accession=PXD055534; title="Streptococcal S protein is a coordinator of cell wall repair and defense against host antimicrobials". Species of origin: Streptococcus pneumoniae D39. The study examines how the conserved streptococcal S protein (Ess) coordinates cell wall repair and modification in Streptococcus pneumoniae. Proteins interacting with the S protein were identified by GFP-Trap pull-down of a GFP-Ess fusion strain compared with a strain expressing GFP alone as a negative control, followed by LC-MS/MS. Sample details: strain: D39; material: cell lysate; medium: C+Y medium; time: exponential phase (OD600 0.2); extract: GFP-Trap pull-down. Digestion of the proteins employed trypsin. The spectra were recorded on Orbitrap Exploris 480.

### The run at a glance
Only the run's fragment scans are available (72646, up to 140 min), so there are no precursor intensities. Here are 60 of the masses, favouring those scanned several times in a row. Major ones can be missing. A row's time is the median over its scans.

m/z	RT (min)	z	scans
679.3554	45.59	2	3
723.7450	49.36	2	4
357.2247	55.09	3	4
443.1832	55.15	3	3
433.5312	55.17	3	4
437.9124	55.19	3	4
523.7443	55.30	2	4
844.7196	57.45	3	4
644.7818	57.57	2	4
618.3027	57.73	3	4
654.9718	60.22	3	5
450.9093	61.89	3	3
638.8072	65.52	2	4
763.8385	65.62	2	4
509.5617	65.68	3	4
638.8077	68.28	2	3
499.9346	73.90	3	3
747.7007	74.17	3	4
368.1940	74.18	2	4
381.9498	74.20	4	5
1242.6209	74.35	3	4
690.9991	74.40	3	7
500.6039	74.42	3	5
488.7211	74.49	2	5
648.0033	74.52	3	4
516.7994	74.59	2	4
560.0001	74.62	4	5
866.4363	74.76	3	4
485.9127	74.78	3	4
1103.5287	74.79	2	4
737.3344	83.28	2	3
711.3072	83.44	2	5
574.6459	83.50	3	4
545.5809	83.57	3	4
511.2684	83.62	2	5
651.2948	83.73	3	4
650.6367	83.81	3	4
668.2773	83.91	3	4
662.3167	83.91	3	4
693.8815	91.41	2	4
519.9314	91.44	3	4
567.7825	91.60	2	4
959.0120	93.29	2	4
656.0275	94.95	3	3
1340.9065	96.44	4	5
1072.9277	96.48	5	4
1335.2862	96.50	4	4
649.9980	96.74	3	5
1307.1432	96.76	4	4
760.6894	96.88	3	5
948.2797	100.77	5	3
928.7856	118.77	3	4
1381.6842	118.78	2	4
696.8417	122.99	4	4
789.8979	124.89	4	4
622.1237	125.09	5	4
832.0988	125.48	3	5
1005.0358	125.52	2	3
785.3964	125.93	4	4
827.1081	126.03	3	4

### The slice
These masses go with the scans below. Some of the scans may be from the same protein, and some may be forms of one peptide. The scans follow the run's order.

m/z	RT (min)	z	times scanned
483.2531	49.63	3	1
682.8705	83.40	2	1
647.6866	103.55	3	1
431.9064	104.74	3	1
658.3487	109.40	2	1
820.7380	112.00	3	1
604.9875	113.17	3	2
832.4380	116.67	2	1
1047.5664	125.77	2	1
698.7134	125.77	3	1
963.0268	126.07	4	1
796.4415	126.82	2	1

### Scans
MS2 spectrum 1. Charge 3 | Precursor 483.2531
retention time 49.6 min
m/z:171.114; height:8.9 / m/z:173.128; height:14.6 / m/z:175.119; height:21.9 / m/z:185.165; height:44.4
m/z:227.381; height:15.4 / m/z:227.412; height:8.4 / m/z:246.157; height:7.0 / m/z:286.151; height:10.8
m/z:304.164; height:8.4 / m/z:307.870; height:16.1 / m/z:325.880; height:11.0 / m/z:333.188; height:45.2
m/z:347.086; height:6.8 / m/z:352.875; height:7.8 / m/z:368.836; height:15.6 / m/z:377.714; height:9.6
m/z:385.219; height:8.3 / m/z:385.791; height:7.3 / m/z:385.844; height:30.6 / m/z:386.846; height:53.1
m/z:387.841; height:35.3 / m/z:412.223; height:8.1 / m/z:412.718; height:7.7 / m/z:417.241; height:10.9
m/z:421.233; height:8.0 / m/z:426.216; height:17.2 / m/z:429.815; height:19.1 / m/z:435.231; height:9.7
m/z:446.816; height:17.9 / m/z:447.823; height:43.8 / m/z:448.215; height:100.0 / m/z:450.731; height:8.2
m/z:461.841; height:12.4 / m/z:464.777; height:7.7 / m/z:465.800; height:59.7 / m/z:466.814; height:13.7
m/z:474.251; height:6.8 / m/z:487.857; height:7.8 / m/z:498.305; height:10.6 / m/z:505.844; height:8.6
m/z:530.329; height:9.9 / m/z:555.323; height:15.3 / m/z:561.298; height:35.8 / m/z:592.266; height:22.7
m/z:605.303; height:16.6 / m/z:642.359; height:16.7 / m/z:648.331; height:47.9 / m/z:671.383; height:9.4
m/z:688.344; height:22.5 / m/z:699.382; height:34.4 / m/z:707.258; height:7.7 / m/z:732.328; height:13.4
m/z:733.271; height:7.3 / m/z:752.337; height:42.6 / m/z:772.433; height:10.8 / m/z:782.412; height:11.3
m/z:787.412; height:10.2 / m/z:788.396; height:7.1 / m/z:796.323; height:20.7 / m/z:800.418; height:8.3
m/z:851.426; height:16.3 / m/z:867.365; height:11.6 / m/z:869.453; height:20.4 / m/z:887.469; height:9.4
What it could be:
- ERVIGSGTSLDSAR (99%)
Peak annotations: 175.119 [y1]; 246.157 [y2]; 286.151 [b2]; 333.188 [y3]; 385.219 [b3]; 435.231 [b9-H2O++]; 448.215 [y4]; 498.305 [b4]; 555.323 [b5]; 561.298 [y5]; 642.359 [b6]; 648.331 [y6]; 671.383 [a7]; 699.382 [b7]; 772.433 [a8]; 782.412 [b8-H2O]; 788.396 [y8-H2O]; 800.418 [b8]; 869.453 [b9-H2O]; 887.469 [b9]

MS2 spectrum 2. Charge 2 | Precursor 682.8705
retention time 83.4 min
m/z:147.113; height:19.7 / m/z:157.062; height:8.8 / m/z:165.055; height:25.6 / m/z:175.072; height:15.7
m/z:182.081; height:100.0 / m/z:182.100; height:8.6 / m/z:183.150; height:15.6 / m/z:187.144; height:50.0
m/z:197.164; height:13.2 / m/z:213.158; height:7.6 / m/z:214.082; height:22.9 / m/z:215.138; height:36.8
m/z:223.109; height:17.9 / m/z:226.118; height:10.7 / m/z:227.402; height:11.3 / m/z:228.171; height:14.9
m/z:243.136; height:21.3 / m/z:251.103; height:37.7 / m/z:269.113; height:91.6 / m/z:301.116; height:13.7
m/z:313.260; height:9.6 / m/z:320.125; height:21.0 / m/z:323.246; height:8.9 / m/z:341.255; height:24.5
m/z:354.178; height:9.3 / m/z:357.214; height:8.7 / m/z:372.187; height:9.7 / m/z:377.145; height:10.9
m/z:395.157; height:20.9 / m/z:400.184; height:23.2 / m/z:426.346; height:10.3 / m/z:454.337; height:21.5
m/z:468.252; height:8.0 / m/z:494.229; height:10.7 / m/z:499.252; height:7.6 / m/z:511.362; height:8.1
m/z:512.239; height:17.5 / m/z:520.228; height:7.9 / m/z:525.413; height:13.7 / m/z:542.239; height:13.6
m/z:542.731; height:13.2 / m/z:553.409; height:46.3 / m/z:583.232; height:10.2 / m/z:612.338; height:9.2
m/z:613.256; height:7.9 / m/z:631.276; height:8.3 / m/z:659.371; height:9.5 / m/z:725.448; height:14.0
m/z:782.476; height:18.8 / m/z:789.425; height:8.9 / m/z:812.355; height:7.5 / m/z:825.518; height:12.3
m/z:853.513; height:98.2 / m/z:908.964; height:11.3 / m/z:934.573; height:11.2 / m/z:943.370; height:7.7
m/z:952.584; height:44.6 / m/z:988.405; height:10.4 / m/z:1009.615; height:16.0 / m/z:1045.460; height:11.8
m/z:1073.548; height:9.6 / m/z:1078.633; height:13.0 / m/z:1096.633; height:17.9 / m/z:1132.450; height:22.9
What it could be:
- KVILVGDGAVGSSY (90%)
Peak annotations: 157.062 [int SS-H2O]; 175.072 [int SS]; 182.081 [y1]; 213.158 [int VI]; 228.171 [b2]; 251.103 [y2-H2O]; 269.113 [y2]; 301.116 [int GDGA]; 313.260 [a3]; 323.246 [b3-H2O]; 341.255 [b3]; 395.157 [y4-H2O]; 426.346 [a4]; 454.337 [b4]; 494.229 [y5-H2O]; 512.239 [y5]; 525.413 [a5]; 553.409 [b5]; 725.448 [b7]; 782.476 [b8]; 812.355 [y9]; 825.518 [a9]; 853.513 [b9]; 934.573 [b10-H2O]; 952.584 [b10]; 1009.615 [b11]; 1078.633 [b12-H2O]; 1096.633 [b12]

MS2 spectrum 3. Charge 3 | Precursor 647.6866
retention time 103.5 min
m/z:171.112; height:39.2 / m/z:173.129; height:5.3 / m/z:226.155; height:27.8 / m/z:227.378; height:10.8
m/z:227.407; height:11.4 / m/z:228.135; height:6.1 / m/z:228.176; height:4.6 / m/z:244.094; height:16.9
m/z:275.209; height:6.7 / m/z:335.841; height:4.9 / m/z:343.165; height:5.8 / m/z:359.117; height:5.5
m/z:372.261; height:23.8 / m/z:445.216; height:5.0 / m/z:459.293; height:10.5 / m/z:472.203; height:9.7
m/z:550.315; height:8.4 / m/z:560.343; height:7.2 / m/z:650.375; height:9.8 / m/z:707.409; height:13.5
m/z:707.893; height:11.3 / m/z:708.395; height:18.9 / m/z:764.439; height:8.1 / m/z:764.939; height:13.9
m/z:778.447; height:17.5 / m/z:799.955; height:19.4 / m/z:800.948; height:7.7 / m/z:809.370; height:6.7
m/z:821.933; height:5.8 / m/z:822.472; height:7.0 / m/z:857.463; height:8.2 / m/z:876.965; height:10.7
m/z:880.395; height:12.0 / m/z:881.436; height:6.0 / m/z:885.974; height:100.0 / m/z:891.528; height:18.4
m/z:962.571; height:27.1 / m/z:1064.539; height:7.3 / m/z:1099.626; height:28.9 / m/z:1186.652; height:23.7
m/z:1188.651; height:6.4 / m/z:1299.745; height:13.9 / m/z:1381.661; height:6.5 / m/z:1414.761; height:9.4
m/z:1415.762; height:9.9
What it could be:
- AVGDALDLSHALAFTSPKK (99%)
Peak annotations: 171.112 [b2]; 226.155 [int PK]; 228.135 [b3]; 244.094 [int GDA]; 275.209 [y2]; 343.165 [b4]; 372.261 [y3]; 459.293 [y4]; 550.315 [y10++]; 560.343 [y5]; 650.375 [y12++]; 707.409 [y6]; 707.893 [y13++]; 708.395 [y13++ 13C]; 764.439 [y14++]; 764.939 [y14++ 13C]; 778.447 [y7]; 799.955 [y15++]; 857.463 [y16++]; 876.965 [y17-H2O++]; 885.974 [y17++]; 891.528 [y8]; 962.571 [y9]; 1099.626 [y10]; 1186.652 [y11]; 1299.745 [y12]; 1414.761 [y13]; 1415.762 [y13 13C]

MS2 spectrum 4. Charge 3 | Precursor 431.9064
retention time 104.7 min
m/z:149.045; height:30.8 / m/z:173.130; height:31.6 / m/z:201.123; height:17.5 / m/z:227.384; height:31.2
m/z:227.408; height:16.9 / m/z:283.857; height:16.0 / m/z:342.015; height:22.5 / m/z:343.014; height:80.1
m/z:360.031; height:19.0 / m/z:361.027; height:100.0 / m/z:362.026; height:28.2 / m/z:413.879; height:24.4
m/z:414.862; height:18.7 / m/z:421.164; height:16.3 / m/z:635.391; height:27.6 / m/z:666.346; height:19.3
What it could be:
- SIVTQVVESGFK (60%)
Peak annotations: 173.130 [a2]; 201.123 [b2]; 666.346 [y6]

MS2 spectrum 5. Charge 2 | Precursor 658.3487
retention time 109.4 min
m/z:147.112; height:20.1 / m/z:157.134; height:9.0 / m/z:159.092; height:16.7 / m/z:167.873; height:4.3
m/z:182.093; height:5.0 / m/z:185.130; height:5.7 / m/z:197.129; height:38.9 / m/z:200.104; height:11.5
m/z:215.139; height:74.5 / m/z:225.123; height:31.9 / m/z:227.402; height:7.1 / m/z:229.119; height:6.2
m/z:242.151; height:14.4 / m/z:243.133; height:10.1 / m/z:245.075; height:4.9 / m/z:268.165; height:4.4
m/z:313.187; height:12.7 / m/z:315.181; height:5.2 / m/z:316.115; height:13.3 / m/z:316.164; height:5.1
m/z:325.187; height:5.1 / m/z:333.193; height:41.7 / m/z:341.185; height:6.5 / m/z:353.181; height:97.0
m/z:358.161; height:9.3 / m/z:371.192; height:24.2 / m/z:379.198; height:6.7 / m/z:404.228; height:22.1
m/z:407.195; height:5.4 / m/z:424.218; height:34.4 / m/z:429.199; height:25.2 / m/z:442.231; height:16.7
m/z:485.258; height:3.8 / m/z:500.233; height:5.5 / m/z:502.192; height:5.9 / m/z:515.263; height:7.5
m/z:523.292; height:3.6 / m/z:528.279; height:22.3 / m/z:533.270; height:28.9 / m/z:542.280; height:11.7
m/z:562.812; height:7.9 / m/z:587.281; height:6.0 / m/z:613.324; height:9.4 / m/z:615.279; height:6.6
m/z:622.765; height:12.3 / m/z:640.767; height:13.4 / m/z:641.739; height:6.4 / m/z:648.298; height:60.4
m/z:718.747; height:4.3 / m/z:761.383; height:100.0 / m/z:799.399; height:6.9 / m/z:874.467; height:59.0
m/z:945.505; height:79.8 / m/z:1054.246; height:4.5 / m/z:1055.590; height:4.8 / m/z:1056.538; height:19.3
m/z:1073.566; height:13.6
What it could be:
- ELQAIIDEAWK (99%)
Peak annotations: 147.112 [y1]; 157.134 [int AI-CO]; 159.092 [imm(W)]; 185.130 [int AI]; 200.104 [int QA]; 215.139 [a2]; 225.123 [b2-H2O]; 229.119 [int ID]; 242.151 [int LQ]; 243.133 [b2]; 245.075 [int DE]; 313.187 [int LQA]; 315.181 [y2-H2O]; 316.115 [int DEA]; 316.164 [y2-NH3]; 333.193 [y2]; 353.181 [b3-H2O]; 358.161 [int IDE]; 371.192 [b3]; 404.228 [y3]; 424.218 [b4-H2O]; 429.199 [int IDEA]; 442.231 [b4]; 502.192 [int DEAW]; 515.263 [y4-H2O]; 528.279 [y9-H2O++]; 533.270 [y4]; 648.298 [y5]; 761.383 [y6]; 874.467 [y7]; 945.505 [y8]; 1056.538 [y9-NH3]; 1073.566 [y9]

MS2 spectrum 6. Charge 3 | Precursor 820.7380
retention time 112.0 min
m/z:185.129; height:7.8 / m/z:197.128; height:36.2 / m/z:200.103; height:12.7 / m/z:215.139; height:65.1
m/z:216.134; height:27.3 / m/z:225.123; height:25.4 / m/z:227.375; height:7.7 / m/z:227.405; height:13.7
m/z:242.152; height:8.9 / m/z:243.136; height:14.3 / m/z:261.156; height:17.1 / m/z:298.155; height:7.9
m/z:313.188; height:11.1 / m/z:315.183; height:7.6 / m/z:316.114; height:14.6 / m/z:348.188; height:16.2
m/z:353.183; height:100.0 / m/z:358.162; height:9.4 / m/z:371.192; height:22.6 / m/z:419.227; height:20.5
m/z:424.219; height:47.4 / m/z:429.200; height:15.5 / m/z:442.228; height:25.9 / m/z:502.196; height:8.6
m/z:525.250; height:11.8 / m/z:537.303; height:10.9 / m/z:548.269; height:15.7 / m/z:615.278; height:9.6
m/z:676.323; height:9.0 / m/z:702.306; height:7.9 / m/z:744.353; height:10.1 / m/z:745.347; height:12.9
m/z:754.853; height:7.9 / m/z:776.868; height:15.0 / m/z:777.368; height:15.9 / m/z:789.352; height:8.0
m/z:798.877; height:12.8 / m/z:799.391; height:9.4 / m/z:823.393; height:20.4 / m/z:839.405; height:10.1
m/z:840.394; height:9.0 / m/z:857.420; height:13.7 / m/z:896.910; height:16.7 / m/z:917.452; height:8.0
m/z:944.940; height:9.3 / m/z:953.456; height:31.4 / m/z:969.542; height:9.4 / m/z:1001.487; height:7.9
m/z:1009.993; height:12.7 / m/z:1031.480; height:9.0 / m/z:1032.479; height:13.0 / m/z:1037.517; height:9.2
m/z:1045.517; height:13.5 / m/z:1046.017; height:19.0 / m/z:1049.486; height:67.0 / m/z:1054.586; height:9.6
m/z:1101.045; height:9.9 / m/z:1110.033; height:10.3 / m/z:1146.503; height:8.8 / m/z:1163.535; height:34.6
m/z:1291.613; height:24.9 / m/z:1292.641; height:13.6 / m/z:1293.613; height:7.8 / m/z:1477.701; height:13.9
Relative to scan 5, the neutral mass is about 1144.51 Da heavier. The peaks in common include scan 5's b2, b3 and b4. Shifted by that mass: scan 5's y1 to 1291.613 (y11 here), y2 to 1477.701 (y12 here).
What it could be:
- ELQAIIDEAWKNPEFQEASKN (99%)
Peak annotations: 185.129 [int AI]; 200.103 [int QA]; 215.139 [a2]; 216.134 [int SK]; 225.123 [b2-H2O]; 242.152 [int LQ]; 243.136 [b2]; 261.156 [y2]; 313.188 [int LQA]; 315.183 [int WK]; 316.114 [int DEA]; 348.188 [y3]; 353.183 [b3-H2O]; 358.162 [int IDE]; 371.192 [b3]; 419.227 [y4]; 424.219 [b4-H2O]; 429.200 [int IDEA]; 442.228 [b4]; 502.196 [int DEAW]; 525.250 [y9++]; 537.303 [b5-H2O]; 548.269 [y5]; 676.323 [y6]; 702.306 [int PEFQEA]; 823.393 [y7]; 839.405 [y14++]; 896.910 [y15++]; 944.940 [y16-NH3++]; 953.456 [y16++]; 1001.487 [y17-NH3++]; 1009.993 [y17++]; 1031.480 [y9-H2O]; 1032.479 [y9-NH3]; 1045.517 [y18++]; 1046.017 [y18++ 13C]; 1049.486 [y9]; 1101.045 [y19-NH3++]; 1146.503 [y10-NH3]; 1163.535 [y10]; 1291.613 [y11]; 1477.701 [y12]

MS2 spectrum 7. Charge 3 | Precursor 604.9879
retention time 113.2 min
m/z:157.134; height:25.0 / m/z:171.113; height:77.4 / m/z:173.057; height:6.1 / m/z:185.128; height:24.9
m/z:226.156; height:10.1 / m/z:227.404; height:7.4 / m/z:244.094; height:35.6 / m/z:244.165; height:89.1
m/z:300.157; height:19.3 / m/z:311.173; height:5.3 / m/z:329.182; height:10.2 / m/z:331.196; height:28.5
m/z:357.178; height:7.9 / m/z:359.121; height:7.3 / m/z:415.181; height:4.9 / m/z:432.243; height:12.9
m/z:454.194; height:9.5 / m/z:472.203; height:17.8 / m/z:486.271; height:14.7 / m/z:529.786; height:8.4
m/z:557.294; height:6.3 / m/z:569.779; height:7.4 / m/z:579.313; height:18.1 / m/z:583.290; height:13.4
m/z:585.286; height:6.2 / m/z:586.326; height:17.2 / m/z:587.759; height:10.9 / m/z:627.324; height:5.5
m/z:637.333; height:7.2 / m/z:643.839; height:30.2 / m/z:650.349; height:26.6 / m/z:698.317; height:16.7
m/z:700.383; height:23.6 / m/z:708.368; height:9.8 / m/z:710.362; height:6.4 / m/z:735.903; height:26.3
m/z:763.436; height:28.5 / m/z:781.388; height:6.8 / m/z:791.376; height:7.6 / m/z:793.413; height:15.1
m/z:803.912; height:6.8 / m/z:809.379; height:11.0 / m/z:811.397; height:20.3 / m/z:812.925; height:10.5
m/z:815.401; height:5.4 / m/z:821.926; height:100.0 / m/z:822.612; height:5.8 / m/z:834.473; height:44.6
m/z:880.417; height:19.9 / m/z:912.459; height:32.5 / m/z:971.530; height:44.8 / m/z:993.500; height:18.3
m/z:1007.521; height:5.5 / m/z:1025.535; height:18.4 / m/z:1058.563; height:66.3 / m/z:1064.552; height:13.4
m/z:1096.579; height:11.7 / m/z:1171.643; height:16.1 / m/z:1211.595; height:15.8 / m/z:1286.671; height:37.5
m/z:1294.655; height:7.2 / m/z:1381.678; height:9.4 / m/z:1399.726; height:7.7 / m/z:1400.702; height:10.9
Relative to scan 3, the neutral mass is about 128.10 Da lighter. The peaks in common include scan 3's b2. Shifted by that mass: that scan's y3 to 244.165 (y2 here), y4 to 331.196 (y3 here), y5 to 432.243 (y4 here), y6 to 579.313 (y5 here), y7 to 650.349 (y6 here).
What it could be:
- AVGDALDLSHALAFTSPK (99%)
Peak annotations: 157.134 [int AL-CO]; 171.113 [b2]; 173.057 [int GD]; 185.128 [int AL]; 226.156 [y2-H2O]; 244.094 [int GDA]; 244.165 [y2]; 300.157 [int DAL]; 331.196 [y3]; 357.178 [int GDAL]; 415.181 [int DALD]; 432.243 [y4]; 486.271 [y9++]; 529.786 [y10++]; 579.313 [y5]; 586.326 [y11++]; 643.839 [y12++]; 650.349 [y6]; 700.383 [y13++]; 735.903 [y14++]; 763.436 [y7]; 793.413 [y15++]; 812.925 [y16-H2O++]; 821.926 [y16++]; 834.473 [y8]; 971.530 [y9]; 1058.563 [y10]; 1171.643 [y11]; 1286.671 [y12]

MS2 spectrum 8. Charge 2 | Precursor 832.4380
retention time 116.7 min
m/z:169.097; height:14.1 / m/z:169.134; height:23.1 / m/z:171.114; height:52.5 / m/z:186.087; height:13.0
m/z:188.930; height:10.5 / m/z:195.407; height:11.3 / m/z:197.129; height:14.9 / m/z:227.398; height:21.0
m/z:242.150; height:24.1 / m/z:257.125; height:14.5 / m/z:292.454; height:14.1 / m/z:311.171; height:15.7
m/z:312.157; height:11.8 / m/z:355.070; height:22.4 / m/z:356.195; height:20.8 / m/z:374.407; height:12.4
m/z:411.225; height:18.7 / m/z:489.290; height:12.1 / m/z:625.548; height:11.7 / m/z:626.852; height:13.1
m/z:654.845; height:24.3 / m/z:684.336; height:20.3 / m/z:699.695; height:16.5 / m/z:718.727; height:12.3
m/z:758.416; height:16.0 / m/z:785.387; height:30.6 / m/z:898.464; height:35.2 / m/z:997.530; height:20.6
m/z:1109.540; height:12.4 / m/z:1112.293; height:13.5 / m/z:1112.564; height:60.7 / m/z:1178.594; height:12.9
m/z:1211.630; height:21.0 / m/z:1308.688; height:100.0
What it could be:
- VAANPVDVLTYSTWK (99%)
Peak annotations: 169.134 [int PV-CO]; 171.114 [b2]; 186.087 [int AN]; 197.129 [int PV]; 242.150 [b3]; 257.125 [int AAN]; 311.171 [int NPV]; 312.157 [int PVD]; 356.195 [b4]; 411.225 [int PVDV]; 654.845 [y11++]; 684.336 [y5]; 785.387 [y6]; 898.464 [y7]; 997.530 [y8]; 1112.564 [y9]; 1211.630 [y10]; 1308.688 [y11]

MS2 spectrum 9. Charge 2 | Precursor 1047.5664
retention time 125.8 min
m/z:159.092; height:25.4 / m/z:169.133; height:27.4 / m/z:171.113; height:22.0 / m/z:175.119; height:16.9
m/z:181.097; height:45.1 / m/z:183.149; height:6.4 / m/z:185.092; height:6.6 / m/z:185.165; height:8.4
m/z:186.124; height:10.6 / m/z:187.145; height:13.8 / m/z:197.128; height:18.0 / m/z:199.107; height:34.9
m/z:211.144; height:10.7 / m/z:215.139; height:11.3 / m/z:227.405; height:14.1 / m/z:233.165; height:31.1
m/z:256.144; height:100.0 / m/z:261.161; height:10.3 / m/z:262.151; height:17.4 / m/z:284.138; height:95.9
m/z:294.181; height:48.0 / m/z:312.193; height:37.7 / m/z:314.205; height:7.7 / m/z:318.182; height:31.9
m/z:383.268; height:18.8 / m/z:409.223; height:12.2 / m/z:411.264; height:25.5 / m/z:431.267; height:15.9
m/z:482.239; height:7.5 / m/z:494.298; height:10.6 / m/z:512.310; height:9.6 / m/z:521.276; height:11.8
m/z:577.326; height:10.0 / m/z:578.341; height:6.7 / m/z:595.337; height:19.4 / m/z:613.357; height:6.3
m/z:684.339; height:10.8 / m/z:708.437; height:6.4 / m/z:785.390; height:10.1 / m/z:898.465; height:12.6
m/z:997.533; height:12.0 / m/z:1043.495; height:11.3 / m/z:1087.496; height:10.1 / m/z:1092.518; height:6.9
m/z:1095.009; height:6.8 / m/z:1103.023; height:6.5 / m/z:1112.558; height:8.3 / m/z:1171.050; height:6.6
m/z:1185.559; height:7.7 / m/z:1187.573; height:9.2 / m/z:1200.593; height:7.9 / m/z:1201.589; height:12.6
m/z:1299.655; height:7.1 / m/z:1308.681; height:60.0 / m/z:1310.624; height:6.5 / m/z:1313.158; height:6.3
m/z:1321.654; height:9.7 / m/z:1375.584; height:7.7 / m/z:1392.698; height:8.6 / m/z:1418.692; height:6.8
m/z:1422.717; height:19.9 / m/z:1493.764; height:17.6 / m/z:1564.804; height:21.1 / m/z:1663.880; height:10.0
Compared with scan 8, this peptide measures about 430.26 Da heavier. The peaks in common include that scan's y5, y6, y7, y8, y9 and y11.
What it could be:
- GIFLVAANPVDVLTYSTWK (99%)
Peak annotations: 159.092 [imm(W)]; 171.113 [b2]; 318.182 [b3]; 431.267 [b4]; 521.276 [y4]; 684.339 [y5]; 785.390 [y6]; 898.465 [y7]; 997.533 [y8]; 1112.558 [y9]; 1308.681 [y11]; 1422.717 [y12]; 1493.764 [y13]; 1564.804 [y14]; 1663.880 [y15]

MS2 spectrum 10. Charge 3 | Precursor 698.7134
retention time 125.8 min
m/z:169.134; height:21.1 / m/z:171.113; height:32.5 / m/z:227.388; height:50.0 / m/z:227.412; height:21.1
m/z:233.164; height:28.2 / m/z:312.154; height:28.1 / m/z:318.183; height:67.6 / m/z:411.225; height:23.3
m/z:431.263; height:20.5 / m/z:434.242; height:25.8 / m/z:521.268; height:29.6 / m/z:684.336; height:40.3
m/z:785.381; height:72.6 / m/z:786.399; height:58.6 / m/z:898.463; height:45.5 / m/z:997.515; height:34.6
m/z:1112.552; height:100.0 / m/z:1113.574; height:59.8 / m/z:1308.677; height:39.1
Same neutral mass as scan 9, in a different charge state and at about the same time. The peaks in common include that scan's b3, b4, y4, y5, y6, y7, y9 and y11.
What it could be:
- GIFLVAANPVDVLTYSTWK (99%)
Peak annotations: 171.113 [b2]; 312.154 [int PVD]; 318.183 [b3]; 411.225 [int PVDV]; 431.263 [b4]; 434.242 [y3]; 521.268 [y4]; 684.336 [y5]; 785.381 [y6]; 898.463 [y7]; 1112.552 [y9]; 1308.677 [y11]

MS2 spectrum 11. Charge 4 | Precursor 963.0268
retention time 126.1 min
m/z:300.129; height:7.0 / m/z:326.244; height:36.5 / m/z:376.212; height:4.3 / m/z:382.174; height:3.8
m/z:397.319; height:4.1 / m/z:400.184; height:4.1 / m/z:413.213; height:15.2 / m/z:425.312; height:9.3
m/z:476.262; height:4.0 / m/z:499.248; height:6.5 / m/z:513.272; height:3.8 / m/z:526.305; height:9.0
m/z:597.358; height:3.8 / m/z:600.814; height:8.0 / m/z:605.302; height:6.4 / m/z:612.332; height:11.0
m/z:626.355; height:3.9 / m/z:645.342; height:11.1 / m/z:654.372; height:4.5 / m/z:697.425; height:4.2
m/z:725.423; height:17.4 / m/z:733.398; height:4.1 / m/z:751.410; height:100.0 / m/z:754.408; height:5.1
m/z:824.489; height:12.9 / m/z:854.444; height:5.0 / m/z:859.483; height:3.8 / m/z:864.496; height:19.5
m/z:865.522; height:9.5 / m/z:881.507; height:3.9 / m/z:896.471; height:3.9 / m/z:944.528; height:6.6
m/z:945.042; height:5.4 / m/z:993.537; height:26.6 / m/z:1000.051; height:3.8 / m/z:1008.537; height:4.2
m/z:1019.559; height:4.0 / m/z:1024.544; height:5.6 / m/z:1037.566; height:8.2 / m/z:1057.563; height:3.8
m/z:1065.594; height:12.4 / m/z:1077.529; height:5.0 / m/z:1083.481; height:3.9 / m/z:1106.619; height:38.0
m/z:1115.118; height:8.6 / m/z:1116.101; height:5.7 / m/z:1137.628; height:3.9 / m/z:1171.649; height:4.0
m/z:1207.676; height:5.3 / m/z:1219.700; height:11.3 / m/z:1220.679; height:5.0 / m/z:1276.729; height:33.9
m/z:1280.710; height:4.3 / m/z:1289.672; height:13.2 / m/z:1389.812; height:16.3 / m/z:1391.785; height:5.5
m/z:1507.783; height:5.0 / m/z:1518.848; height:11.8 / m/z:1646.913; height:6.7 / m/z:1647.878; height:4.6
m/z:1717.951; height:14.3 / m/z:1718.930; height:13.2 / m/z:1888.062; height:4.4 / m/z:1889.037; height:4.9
What it could be:
- VILVGDGAVGSSYAFALVNQGIAQELGIIEIPQLHEK (99%)
Peak annotations: 300.129 [int NQG]; 326.244 [b3]; 376.212 [y6++]; 382.174 [int YAF]; 397.319 [a4]; 413.213 [y3]; 425.312 [b4]; 476.262 [int PQLH]; 526.305 [y4]; 597.358 [b6]; 605.302 [int PQLHE]; 697.425 [a8]; 725.423 [b8]; 733.398 [y6-H2O]; 751.410 [y6]; 824.489 [b9]; 859.483 [y15++]; 864.496 [y7]; 881.507 [b10]; 944.528 [y17++]; 993.537 [y8]; 1000.051 [y18-NH3++]; 1037.566 [b12-H2O]; 1065.594 [y19++]; 1106.619 [y9]; 1115.118 [y20++]; 1171.649 [y21++]; 1219.700 [y10]; 1276.729 [y11]; 1280.710 [y23++]; 1289.672 [b14]; 1389.812 [y12]; 1507.783 [b16]; 1518.848 [y13]; 1646.913 [y14]; 1717.951 [y15]; 1888.062 [y17]

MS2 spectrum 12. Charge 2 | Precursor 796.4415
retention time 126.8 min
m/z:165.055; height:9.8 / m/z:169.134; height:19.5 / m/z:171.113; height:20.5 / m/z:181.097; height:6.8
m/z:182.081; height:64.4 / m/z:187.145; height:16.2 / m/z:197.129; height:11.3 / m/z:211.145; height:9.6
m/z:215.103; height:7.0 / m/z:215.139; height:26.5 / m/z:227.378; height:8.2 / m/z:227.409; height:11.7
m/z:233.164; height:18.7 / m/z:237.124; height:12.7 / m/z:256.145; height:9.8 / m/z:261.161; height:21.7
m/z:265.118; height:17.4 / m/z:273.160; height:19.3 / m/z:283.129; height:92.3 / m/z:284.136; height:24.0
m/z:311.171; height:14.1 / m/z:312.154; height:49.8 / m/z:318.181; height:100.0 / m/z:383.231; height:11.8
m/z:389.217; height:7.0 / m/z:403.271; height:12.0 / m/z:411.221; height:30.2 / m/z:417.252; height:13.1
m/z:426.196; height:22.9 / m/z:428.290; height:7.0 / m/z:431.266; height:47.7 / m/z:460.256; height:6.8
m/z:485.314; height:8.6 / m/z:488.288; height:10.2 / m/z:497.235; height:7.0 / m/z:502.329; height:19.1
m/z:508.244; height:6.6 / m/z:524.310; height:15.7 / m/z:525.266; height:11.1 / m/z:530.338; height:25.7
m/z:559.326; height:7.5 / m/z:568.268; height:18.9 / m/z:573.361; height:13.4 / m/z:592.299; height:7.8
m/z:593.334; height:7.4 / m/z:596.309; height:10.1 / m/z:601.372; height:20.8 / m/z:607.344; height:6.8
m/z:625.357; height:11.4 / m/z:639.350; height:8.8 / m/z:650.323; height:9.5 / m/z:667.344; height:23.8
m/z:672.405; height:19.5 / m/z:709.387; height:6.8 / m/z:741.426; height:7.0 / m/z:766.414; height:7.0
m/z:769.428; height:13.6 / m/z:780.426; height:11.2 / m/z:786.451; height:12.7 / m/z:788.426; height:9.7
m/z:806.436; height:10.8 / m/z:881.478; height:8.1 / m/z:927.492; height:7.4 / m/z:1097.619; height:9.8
Against scan 9, this peptide measures about 502.25 Da lighter. Shared peaks include that scan's b2, b3 and b4. Moved by the same mass: scan 9's y11 to 806.436 (y7 here).
What it could be:
- GIFLVAANPVDVLTY (99%)
Peak annotations: 169.134 [int PV-CO]; 171.113 [b2]; 182.081 [y1]; 187.145 [int LT-CO]; 197.129 [int PV]; 215.103 [int VD]; 215.139 [int LT]; 233.164 [int IF-CO]; 261.161 [int IF]; 265.118 [y2-H2O]; 283.129 [y2]; 311.171 [int NPV]; 312.154 [int PVD]; 318.181 [b3]; 403.271 [a4]; 426.196 [int NPVD]; 431.266 [b4]; 524.310 [int PVDVL]; 530.338 [b5]; 592.299 [y5-H2O]; 601.372 [b6]; 625.357 [int PVDVLT]; 672.405 [b7]; 769.428 [b8-NH3]; 786.451 [b8]; 788.426 [y7-H2O]; 806.436 [y7]

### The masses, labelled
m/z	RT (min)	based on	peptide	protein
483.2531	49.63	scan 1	ERVIGSGTSLDSAR	ldh
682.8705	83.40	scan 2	KVILVGDGAVGSSY	ldh
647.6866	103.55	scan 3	AVGDALDLSHALAFTSPKK	ldh
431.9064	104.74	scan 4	SIVTQVVESGFK (uncertain)	ldh, if the peptide is right
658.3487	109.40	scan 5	ELQAIIDEAWK	ldh
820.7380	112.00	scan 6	ELQAIIDEAWKNPEFQEASKN	ldh
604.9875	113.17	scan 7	AVGDALDLSHALAFTSPK	ldh
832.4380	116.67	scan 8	VAANPVDVLTYSTWK	ldh
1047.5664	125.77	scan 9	GIFLVAANPVDVLTYSTWK	ldh
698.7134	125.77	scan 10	GIFLVAANPVDVLTYSTWK	ldh
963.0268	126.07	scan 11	VILVGDGAVGSSYAFALVNQGIAQELGIIEIPQLHEK	ldh
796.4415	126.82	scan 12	GIFLVAANPVDVLTY	ldh

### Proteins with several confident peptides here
- Scans 1, 2, 3, 5, 6, 7, 8, 9, 10, 11 and 12: 10 peptides of L-lactate dehydrogenase (ldh, Q04K99). These scans cover residues 9-65, 119-137, 144-157 and 308-328 of its 328 residues. Scan 4 may belong here too.